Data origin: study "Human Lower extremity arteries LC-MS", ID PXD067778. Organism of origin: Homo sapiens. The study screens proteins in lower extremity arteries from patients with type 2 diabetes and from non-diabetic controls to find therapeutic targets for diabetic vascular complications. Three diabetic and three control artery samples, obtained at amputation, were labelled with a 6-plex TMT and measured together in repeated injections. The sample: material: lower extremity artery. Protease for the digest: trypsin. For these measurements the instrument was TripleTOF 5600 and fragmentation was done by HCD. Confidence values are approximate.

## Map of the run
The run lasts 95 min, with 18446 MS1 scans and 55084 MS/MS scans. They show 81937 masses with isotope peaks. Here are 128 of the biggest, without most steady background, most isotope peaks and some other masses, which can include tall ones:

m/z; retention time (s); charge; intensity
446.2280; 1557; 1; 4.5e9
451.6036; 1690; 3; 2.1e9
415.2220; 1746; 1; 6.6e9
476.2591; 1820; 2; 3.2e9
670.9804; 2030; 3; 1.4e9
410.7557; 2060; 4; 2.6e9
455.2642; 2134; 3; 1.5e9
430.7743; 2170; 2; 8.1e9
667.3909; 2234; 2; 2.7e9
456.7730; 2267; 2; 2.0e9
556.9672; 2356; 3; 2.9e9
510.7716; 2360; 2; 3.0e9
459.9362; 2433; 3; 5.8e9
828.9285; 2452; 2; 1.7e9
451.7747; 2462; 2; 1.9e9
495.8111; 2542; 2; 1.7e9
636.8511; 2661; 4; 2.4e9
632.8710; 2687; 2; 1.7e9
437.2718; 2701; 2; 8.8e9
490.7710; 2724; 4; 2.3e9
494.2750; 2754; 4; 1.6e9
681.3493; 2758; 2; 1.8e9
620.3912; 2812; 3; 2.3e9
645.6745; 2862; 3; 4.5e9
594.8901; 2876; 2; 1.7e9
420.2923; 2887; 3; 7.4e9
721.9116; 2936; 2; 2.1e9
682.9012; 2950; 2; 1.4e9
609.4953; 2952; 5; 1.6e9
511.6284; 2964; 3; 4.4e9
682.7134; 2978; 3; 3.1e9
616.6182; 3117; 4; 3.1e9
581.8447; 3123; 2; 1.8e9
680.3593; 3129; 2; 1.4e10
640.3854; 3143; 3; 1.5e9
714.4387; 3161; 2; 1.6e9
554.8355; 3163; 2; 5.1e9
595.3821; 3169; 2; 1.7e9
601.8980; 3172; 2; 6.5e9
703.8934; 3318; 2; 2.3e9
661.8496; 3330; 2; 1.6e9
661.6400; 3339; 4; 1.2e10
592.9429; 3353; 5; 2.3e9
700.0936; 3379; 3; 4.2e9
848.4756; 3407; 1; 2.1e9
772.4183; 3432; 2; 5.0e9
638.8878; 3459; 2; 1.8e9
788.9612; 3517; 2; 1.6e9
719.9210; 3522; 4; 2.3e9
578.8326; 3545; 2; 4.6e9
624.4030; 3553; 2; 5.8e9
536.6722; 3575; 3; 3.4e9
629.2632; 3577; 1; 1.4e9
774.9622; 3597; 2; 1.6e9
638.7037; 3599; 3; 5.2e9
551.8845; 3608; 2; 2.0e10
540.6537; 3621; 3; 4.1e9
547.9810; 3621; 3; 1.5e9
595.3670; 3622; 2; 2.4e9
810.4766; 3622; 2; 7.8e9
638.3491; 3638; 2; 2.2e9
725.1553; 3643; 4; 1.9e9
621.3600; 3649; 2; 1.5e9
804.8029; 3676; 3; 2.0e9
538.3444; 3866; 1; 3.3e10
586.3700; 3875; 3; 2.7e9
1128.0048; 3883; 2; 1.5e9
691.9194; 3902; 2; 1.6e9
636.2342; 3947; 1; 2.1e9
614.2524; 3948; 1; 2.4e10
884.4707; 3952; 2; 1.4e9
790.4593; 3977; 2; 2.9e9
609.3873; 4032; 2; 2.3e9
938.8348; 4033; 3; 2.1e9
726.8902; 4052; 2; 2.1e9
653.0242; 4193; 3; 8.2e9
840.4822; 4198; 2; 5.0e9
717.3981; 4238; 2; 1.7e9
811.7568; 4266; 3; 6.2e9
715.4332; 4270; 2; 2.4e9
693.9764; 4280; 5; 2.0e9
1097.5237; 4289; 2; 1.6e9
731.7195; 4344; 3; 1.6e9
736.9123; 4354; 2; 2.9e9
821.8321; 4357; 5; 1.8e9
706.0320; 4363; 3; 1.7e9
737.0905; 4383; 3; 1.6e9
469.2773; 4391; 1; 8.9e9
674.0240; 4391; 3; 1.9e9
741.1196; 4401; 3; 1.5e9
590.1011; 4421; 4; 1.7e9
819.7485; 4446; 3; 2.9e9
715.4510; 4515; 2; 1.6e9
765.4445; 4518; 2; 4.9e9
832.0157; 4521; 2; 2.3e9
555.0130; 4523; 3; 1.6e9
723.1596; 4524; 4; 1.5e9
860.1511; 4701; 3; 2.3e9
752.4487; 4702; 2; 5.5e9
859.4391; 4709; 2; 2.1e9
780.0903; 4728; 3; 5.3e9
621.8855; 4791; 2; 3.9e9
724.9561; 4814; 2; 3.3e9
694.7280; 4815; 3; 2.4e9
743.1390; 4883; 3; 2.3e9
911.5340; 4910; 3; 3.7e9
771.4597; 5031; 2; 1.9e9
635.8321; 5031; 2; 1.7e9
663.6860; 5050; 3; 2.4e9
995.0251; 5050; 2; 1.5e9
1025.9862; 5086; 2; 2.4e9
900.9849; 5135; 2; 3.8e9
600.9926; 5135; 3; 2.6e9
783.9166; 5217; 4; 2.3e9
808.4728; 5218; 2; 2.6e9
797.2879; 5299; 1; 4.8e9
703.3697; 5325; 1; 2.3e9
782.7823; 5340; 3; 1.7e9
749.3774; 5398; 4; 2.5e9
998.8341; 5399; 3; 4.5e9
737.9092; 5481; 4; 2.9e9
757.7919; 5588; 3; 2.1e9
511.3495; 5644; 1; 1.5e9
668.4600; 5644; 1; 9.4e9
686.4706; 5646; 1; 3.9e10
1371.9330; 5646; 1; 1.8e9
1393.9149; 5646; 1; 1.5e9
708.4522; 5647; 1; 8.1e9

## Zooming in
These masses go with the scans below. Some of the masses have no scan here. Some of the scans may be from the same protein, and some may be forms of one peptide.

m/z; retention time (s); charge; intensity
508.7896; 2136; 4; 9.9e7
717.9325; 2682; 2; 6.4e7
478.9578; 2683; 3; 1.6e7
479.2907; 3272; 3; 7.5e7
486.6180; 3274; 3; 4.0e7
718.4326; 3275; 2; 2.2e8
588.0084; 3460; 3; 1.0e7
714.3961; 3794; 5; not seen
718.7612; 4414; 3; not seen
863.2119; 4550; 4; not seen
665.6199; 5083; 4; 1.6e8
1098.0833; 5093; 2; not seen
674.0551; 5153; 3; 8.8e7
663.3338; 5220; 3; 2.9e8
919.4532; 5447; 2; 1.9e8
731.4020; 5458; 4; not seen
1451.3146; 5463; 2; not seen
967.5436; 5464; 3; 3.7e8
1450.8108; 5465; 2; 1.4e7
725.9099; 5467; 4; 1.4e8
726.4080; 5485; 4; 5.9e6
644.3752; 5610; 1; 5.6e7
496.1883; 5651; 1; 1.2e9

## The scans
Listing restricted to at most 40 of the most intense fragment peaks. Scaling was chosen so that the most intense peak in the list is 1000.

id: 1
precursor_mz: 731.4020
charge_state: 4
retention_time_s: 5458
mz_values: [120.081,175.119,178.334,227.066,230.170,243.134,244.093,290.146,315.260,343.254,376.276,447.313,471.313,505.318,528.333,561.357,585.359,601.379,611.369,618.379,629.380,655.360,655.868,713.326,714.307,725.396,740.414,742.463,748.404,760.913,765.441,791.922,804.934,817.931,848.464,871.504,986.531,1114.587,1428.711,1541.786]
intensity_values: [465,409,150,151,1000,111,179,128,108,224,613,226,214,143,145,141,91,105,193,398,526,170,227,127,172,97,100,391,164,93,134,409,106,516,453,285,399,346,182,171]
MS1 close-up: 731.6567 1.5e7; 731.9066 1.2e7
Plausible peptides:
#1 (tmt)-IQGTLEDQIISANPLLEAFGNAK(tmt) with a sodium ion in place of a proton (+21.982 Da) (unlocalised) [probable]
Protein: Myosin-2 (MYH2, Q9UKX2)
Peak assignments:
230.170 → whole tag
376.276 → y1
629.380 → b4
120.081 → immonium F
848.464 → y14²⁺
791.922 → y13²⁺
986.531 → b7
618.379 → y4
742.463 → b5
1114.587 → b8
871.504 → b6
655.868 → y10²⁺
447.313 → y2
343.254 → b1
471.313 → b2
611.369 → b4-H2O
244.093 → int DQ
748.404 → y12²⁺
528.333 → b3
561.357 → y3
765.441 → y5
243.134 → int LE
315.260 → a1

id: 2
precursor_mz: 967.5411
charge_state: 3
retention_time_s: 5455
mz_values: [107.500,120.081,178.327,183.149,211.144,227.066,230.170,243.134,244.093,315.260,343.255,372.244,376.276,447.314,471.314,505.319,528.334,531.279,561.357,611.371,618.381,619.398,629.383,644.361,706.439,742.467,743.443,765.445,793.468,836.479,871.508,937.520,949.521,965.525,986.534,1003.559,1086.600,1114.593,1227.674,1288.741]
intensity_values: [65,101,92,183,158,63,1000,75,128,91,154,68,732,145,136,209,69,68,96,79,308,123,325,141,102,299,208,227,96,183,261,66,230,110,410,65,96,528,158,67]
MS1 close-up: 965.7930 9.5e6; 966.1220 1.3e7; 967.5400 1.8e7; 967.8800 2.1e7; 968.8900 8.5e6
Relative to scan 1, the neutral mass is about 21.98 Da lighter. The peaks in common include scan 1's b6, b7, b8, y1, y2, y3, y4 and y5.
Plausible peptides:
#1 (tmt)-IQGTLEDQIISANPLLEAFGNAK(tmt) [secure]
Protein: Myosin-2 (MYH2, Q9UKX2)
Peak assignments:
230.170 → whole tag
376.276 → y1
1114.593 → b8
986.534 → b7
629.383 → b4
618.381 → y4
742.467 → b5
871.508 → b6
765.445 → y5
183.149 → int PL-CO
836.479 → y6
1227.674 → b9
211.144 → int PL
343.255 → b1
447.314 → y2
471.314 → b2
244.093 → int DQ
965.525 → y7
120.081 → immonium F
1086.600 → a8
561.357 → y3
315.260 → a1
611.371 → b4-H2O
243.134 → int LE
528.334 → b3
1288.741 → y10

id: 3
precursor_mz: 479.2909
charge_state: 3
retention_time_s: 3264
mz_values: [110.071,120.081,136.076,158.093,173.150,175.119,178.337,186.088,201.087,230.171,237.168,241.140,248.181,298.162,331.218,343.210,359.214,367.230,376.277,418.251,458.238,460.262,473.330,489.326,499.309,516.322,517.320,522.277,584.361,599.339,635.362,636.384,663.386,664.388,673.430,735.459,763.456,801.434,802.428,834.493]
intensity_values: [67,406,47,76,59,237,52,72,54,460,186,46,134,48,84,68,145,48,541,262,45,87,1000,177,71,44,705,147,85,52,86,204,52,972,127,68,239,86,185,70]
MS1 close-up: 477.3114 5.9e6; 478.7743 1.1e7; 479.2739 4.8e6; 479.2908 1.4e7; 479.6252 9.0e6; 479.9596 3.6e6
Plausible peptides:
#1 (tmt)-TSVFVAEPK(tmt) [secure]
Protein: Myosin-2 (MYH2, Q9UKX2) (or a close relative)
Peak assignments:
473.330 → y2
664.388 → b4
517.320 → b3
376.277 → y1
230.171 → whole tag
120.081 → immonium F
418.251 → b2
763.456 → b5
237.168 → y2²⁺
489.326 → a3
584.361 → y3-H2O
331.218 → b1
499.309 → b3-H2O
834.493 → b6
735.459 → a5
201.087 → int AE

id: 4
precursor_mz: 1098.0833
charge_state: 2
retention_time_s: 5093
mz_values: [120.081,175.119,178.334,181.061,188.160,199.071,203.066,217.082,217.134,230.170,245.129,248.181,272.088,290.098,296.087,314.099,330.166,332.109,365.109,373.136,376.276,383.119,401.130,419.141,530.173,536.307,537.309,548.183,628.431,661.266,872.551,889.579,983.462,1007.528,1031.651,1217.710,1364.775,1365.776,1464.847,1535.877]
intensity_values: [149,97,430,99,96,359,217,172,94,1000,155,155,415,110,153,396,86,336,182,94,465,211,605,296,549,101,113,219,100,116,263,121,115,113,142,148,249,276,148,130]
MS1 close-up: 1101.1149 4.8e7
Plausible peptides:
#1 (ac)-SSDSELAVFGEAAPFLRK(tmt) [secure]
Protein: Myosin-2 (MYH2, Q9UKX2)
Peak assignments:
230.170 → whole tag
401.130 → b4-H2O
530.173 → b5-H2O
376.276 → y1
272.088 → int SDS-H2O
314.099 → b3-H2O
199.071 → b2-H2O
332.109 → b3
419.141 → b4
1365.776 → y10+i
872.551 → y5-NH3
1364.775 → y10
548.183 → b5
203.066 → int SD
217.082 → b2
245.129 → int PF
120.081 → immonium F
1217.710 → y9
1031.651 → y7
889.579 → y5
661.266 → b6
290.098 → int SDS
628.431 → y3-NH3
217.134 → int PF-CO
330.166 → int SEL

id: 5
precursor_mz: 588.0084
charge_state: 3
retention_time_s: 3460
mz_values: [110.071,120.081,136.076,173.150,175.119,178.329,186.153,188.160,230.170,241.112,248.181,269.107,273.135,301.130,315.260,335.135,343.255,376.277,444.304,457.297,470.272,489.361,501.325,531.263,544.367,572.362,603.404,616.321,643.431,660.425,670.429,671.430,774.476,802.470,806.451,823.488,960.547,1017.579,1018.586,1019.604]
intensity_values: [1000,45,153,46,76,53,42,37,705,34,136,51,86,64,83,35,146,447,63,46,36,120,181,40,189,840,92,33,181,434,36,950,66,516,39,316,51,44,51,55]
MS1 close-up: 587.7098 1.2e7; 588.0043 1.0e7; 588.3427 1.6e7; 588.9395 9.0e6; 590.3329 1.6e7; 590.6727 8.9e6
Plausible peptides:
#1 (tmt)-LTGAVMHYGNLK(tmt) [secure]
Protein: Myosin-2 (MYH2, Q9UKX2)
Peak assignments:
110.071 → immonium H
671.430 → b5
572.362 → b4
230.170 → whole tag
802.470 → b6
376.277 → y1
660.425 → y4
823.488 → y5
544.367 → a4
643.431 → a5
501.325 → b3
136.076 → immonium Y
343.255 → b1
489.361 → y2
603.404 → y3
273.135 → int HY-CO
315.260 → a1
774.476 → a6
301.130 → int HY
444.304 → b2
269.107 → int MH
960.547 → y6
470.272 → b7²⁺
335.135 → int YGN
241.112 → int MH-CO

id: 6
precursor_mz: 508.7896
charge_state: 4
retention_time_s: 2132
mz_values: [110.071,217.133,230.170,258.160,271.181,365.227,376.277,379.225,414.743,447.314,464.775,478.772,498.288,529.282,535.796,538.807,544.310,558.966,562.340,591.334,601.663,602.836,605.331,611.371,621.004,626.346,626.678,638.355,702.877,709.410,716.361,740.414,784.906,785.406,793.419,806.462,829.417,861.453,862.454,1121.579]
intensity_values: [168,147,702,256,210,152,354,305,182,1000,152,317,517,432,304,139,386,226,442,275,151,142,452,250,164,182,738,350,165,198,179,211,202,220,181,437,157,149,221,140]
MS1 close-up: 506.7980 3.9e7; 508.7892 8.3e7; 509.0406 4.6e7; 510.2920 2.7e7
Plausible peptides:
#1 (tmt)-ERIEAQNRPFDAK(tmt) [secure]
Protein: Myosin-2 (MYH2, Q9UKX2)
Peak assignments:
447.314 → y2
230.170 → whole tag
498.288 → b2-NH3
605.331 → b8-NH3²⁺
562.340 → y3
806.462 → y5
529.282 → b11³⁺
376.277 → y1
638.355 → y9²⁺
478.772 → b6²⁺
379.225 → b4²⁺
535.796 → b7²⁺
258.160 → b2²⁺
611.371 → b3-NH3
785.406 → b11-NH3²⁺+i
740.414 → b4-NH3
784.906 → b11-NH3²⁺
709.410 → y4
414.743 → b5²⁺
793.419 → b11²⁺
702.877 → y10²⁺
602.836 → y8²⁺
538.807 → y7²⁺

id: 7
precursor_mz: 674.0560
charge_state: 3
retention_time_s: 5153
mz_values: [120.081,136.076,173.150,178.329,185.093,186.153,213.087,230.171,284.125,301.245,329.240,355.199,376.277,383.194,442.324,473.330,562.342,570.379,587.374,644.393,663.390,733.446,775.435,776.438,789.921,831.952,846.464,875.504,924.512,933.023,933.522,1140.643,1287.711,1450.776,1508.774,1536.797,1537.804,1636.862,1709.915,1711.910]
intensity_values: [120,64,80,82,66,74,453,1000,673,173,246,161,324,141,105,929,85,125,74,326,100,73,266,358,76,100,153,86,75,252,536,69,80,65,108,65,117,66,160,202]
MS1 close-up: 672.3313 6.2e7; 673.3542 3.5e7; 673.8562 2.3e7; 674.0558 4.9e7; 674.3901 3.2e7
Plausible peptides: none found

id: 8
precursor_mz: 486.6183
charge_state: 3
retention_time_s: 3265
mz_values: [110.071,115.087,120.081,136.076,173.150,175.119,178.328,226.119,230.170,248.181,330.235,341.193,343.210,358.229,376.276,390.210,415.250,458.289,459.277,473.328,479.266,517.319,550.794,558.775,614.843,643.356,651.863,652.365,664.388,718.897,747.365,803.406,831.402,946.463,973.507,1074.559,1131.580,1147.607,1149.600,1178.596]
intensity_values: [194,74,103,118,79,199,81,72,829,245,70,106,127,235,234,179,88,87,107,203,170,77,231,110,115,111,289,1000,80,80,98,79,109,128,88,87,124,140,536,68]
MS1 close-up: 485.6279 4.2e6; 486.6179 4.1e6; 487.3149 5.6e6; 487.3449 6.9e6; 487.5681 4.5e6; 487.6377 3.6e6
Plausible peptides:
#1 (tmt)-TSVFVAEPK(tmt) with a sodium ion in place of a proton (+21.982 Da); the site is not settled [uncertain]
Protein: Myosin-2 (MYH2, Q9UKX2) (or a close relative), if the peptide is right
Peak assignments:
230.170 → whole tag
376.276 → y1
473.328 → y2
120.081 → immonium F
664.388 → b4
517.319 → b3

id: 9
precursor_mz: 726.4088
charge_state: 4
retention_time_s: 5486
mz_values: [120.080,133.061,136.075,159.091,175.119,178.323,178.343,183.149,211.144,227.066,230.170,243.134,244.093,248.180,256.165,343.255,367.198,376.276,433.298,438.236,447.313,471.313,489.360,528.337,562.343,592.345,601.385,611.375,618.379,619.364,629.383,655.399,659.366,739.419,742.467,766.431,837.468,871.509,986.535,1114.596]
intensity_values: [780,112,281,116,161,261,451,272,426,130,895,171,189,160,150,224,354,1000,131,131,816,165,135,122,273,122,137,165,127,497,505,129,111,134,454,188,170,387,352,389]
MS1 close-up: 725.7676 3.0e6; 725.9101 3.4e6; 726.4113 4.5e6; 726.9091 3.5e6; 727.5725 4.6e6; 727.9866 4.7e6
Plausible peptides:
#1 (tmt)-IQGTLEDQIISANPLLEAFGN(deam)AK(tmt) isolated at M+1 [probable]
Protein: Myosin-2 (MYH2, Q9UKX2)
Peak assignments:
376.276 → y1
230.170 → whole tag
447.313 → y2
120.080 → immonium F
629.383 → b4
619.364 → y4
742.467 → b5
211.144 → int PL
1114.596 → b8
871.509 → b6
986.535 → b7
562.343 → y3
183.149 → int PL-CO
343.255 → b1
244.093 → int DQ
766.431 → y5
243.134 → int LE
837.468 → y6
471.313 → b2
611.375 → b4-H2O
601.385 → a4
528.337 → b3

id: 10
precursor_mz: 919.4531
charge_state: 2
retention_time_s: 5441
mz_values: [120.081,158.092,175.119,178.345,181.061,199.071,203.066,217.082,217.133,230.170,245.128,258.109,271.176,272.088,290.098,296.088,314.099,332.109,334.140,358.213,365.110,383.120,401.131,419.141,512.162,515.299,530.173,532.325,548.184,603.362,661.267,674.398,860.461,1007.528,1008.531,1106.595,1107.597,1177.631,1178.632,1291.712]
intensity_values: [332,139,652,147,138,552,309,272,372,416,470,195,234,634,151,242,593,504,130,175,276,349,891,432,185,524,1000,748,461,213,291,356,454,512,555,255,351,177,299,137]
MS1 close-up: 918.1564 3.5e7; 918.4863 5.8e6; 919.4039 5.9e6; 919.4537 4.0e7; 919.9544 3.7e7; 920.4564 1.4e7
Compared with scan 4, this peptide measures about 357.26 Da lighter. Recurring here: scan 4's b2, b3, b4, b5 and b6. Moved by the same mass: scan 4's y5 to 532.325 (y4 here), y7 to 674.398 (y6 here), y9 to 860.461 (y8 here), y10 to 1007.528 (y9 here).
Plausible peptides:
#1 (ac)-SSDSELAVFGEAAPFLR [secure]
Protein: Myosin-2 (MYH2, Q9UKX2)
Peak assignments:
530.173 → b5-H2O
401.131 → b4-H2O
532.325 → y4
175.119 → y1
272.088 → int SDS-H2O
314.099 → b3-H2O
1008.531 → y9+i
199.071 → b2-H2O
515.299 → y4-NH3
1007.528 → y9
332.109 → b3
245.128 → int PF
548.184 → b5
860.461 → y8
419.141 → b4
217.133 → int PF-CO
674.398 → y6
1107.597 → y10+i
120.081 → immonium F
203.066 → int SD
661.267 → b6
217.082 → b2
1106.595 → y10
271.176 → y2-NH3
603.362 → y5
258.109 → int GEA
1177.631 → y11
358.213 → int PFL
290.098 → int SDS
158.092 → y1-NH3
334.140 → int FGE

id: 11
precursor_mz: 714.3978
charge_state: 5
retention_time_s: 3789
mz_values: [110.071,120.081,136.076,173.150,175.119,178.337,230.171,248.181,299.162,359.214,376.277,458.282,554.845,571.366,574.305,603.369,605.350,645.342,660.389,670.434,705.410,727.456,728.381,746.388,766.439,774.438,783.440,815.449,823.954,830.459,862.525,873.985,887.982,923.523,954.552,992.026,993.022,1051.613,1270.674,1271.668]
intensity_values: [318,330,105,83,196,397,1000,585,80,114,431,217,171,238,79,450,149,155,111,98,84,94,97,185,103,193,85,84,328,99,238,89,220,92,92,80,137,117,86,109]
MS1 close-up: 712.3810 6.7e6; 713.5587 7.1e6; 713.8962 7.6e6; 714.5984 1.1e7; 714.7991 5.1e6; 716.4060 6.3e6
Plausible peptides:
#1 (tmt)-TEGGATLTVK(tmt)DDQVFPMNPPK(tmt)YDK(tmt) [probable]
Protein: Myosin-2 (MYH2, Q9UKX2)
Peak assignments:
230.171 → whole tag
603.369 → y6²⁺
376.277 → y1
120.081 → immonium F
823.954 → b12²⁺
887.982 → b13²⁺
774.438 → y9²⁺
746.388 → b6
554.845 → y5²⁺
645.342 → b5
660.389 → y7²⁺
136.076 → immonium Y
766.439 → b11²⁺
830.459 → int PPK(tmt)YD
728.381 → b6-H2O
1270.674 → b20-NH3²⁺
815.449 → b12-NH3²⁺
574.305 → b4

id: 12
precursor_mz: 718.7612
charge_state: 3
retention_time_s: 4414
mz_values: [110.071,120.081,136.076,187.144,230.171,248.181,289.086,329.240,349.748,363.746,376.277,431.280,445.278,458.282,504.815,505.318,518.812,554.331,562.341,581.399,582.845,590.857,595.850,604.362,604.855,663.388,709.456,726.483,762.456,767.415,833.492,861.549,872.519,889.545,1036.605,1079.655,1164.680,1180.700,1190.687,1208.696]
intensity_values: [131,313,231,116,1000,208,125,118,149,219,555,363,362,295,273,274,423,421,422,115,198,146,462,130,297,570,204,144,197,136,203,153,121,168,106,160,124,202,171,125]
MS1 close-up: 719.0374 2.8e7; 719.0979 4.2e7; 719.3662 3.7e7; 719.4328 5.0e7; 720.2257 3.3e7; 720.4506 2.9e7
Plausible peptides:
#1 (tmt)-RVIQYFATIAVTGEK(tmt) [secure]
Protein: Myosin-2 (MYH2, Q9UKX2) (or a close relative)
Peak assignments:
230.171 → whole tag
663.388 → y4
376.277 → y1
595.850 → b8-H2O²⁺
518.812 → b6²⁺
562.341 → y3
554.331 → b7²⁺
445.278 → b5²⁺
120.081 → immonium F
604.855 → b8²⁺
505.318 → y2
136.076 → immonium Y
363.746 → b4²⁺
709.456 → b4-NH3
833.492 → y6
1180.700 → a8
762.456 → y5
1190.687 → b8-H2O
889.545 → b5
861.549 → a5
726.483 → b4
1208.696 → b8
872.519 → b5-NH3
581.399 → b3-NH3
1036.605 → b6

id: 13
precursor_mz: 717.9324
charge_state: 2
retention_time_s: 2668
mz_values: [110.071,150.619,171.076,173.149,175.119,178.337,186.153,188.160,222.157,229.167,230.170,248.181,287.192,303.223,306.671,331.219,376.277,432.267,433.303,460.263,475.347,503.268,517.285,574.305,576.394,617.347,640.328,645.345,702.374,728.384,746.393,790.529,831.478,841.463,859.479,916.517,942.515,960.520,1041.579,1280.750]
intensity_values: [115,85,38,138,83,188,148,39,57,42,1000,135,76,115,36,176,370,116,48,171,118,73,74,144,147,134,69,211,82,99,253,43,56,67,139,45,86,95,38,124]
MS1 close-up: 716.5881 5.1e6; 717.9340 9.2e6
Relative to scan 11, the neutral mass is about 2133.10 Da lighter. Shared peaks include that scan's b4, b5, b6 and y1.
Plausible peptides:
#1 (tmt)-TEGGATLTVK(tmt) [secure]
Protein: Myosin-2 (MYH2, Q9UKX2)
Peak assignments:
230.170 → whole tag
376.277 → y1
746.393 → b6
645.345 → b5
331.219 → b1
460.263 → b2
576.394 → y3
574.305 → b4
859.479 → b7
617.347 → a5
475.347 → y2
432.267 → a2
303.223 → a1
728.384 → b6-H2O
960.520 → b8
942.515 → b8-H2O
517.285 → b3
841.463 → b7-H2O
831.478 → a7
790.529 → y5
1041.579 → b9-H2O

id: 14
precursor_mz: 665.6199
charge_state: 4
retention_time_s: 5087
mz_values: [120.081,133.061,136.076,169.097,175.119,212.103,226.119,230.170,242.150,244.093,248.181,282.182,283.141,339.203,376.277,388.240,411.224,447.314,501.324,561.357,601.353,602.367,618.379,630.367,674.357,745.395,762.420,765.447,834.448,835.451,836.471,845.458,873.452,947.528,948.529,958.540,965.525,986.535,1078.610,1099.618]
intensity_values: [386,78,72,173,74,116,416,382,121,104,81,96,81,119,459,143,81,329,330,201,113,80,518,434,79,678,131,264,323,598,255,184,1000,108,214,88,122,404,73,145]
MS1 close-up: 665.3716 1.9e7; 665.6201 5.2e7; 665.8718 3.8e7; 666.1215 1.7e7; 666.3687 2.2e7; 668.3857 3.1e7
Plausible peptides:
#1 (tmt)-GTLEDQIISANPLLEAFGNAK(tmt) [uncertain]
#2 (tmt)-GTLEDQIIQANPALEAFGNAK(tmt) isolated at M+1 [uncertain]
Different peptides fit this precursor.
Protein: Myosin-2 (MYH2, Q9UKX2) (or a close relative), if the peptide is right
Peak assignments for the first candidate:
873.452 → b6
745.395 → b5
618.379 → y4
376.277 → y1
630.367 → b4
986.535 → b7
120.081 → immonium F
230.170 → whole tag
501.324 → b3
447.314 → y2
765.447 → y5
561.357 → y3
845.458 → a6
1099.618 → b8
388.240 → b2
965.525 → y7
242.150 → int QI
212.103 → int NP
601.353 → y4-NH3
244.093 → int DQ
958.540 → a7
283.141 → int ANP
1078.610 → y8

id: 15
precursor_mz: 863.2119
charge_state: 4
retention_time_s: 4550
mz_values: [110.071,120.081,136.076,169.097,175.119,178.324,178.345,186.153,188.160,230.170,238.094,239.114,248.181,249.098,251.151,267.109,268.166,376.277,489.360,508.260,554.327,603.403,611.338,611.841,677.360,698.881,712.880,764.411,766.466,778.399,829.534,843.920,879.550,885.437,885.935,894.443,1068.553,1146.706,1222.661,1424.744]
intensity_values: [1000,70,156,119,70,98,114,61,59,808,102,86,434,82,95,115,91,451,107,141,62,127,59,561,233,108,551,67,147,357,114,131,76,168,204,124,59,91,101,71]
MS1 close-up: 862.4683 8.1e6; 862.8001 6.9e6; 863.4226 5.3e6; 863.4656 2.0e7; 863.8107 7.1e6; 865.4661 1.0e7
Plausible peptides:
#1 (tmt)-YDK(tmt)IEDMAMMTHLHEPAVLYNLK(tmt) [secure]
Protein: Myosin-2 (MYH2, Q9UKX2) (or a close relative)
Peak assignments:
110.071 → immonium H
230.170 → whole tag
611.841 → b6²⁺
712.880 → b8²⁺
376.277 → y1
778.399 → b9²⁺
677.360 → b7²⁺
885.935 → b11-NH3²⁺
885.437 → b11-H2O²⁺
136.076 → immonium Y
766.466 → y4
508.260 → b2
843.920 → b10²⁺
603.403 → y3
894.443 → b11²⁺
169.097 → int PA
267.109 → int HE
489.360 → y2
251.151 → int HL
1146.706 → y8
268.166 → int PAV
239.114 → int TH
249.098 → int HE-H2O
879.550 → y5
1424.744 → b8
554.327 → b5²⁺

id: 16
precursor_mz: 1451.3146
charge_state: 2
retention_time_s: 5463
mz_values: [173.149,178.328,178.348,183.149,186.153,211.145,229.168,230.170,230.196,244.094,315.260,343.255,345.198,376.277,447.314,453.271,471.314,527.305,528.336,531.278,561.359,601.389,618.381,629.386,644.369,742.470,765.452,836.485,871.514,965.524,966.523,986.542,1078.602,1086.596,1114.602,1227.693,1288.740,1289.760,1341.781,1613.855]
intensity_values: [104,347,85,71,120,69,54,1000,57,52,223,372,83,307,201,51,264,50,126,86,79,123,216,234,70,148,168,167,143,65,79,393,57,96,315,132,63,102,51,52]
Plausible peptides:
#1 (tmt)-IQGTLEDQIISANPLLEAFGNAK(tmt) isolated at M+1 [probable]
Protein: Myosin-2 (MYH2, Q9UKX2)
Peak assignments:
230.170 → whole tag
986.542 → b7
343.255 → b1
1114.602 → b8
376.277 → y1
471.314 → b2
629.386 → b4
315.260 → a1
618.381 → y4
447.314 → y2
765.452 → y5
836.485 → y6
742.470 → b5
871.514 → b6
1227.693 → b9
528.336 → b3
601.389 → a4
966.523 → y7+i
561.359 → y3
183.149 → int PL-CO
211.145 → int PL
965.524 → y7
1288.740 → y10
244.094 → int DQ
453.271 → int PLLE

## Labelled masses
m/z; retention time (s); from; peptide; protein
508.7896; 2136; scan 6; (tmt)-ERIEAQNRPFDAK(tmt); MYH2
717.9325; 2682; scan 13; (tmt)-TEGGATLTVK(tmt); MYH2
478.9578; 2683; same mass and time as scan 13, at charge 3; (tmt)-TEGGATLTVK(tmt); MYH2
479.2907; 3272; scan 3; (tmt)-TSVFVAEPK(tmt); MYH2 (or a close relative)
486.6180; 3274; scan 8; (tmt)-TSVFVAEPK(tmt) + a sodium ion in place of a proton (+21.982 Da) (site open) (only a guess); MYH2 (or a close relative), if the peptide is right
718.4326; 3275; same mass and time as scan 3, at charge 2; (tmt)-TSVFVAEPK(tmt); MYH2 (or a close relative)
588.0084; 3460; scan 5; (tmt)-LTGAVMHYGNLK(tmt); MYH2
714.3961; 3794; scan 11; (tmt)-TEGGATLTVK(tmt)DDQVFPMNPPK(tmt)YDK(tmt); MYH2
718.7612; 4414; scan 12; (tmt)-RVIQYFATIAVTGEK(tmt); MYH2 (or a close relative)
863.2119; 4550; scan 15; (tmt)-YDK(tmt)IEDMAMMTHLHEPAVLYNLK(tmt); MYH2 (or a close relative)
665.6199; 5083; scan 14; (tmt)-GTLEDQIISANPLLEAFGNAK(tmt) (only a guess); MYH2 (or a close relative), if the peptide is right
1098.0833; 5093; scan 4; (ac)-SSDSELAVFGEAAPFLRK(tmt); MYH2
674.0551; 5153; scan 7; unknown; -
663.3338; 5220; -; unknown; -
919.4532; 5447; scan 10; (ac)-SSDSELAVFGEAAPFLR; MYH2
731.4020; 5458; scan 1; (tmt)-IQGTLEDQIISANPLLEAFGNAK(tmt) and a sodium ion in place of a proton (+21.982 Da), position not fixed by the fragments; MYH2
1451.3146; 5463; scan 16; (tmt)-IQGTLEDQIISANPLLEAFGNAK(tmt) isolated at M+1; MYH2
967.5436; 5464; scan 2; (tmt)-IQGTLEDQIISANPLLEAFGNAK(tmt); MYH2
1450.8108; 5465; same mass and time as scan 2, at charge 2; (tmt)-IQGTLEDQIISANPLLEAFGNAK(tmt); MYH2
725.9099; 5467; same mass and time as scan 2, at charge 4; (tmt)-IQGTLEDQIISANPLLEAFGNAK(tmt); MYH2
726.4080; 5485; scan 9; (tmt)-IQGTLEDQIISANPLLEAFGN(deam)AK(tmt) isolated at M+1; MYH2
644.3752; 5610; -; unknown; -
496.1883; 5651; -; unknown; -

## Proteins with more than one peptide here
- Scans 1, 2, 3, 4, 5, 6, 9, 10, 11, 12, 13, 15 and 16: 10 peptides of Myosin-2 (MYH2, Q9UKX2). These scans cover residues 2-19, 23-44, 64-107, 191-205, 215-237 and 355-366 of its 1941 residues. 3 of the peptides could also come from a close relative. Scans 8 and 14 may belong here too.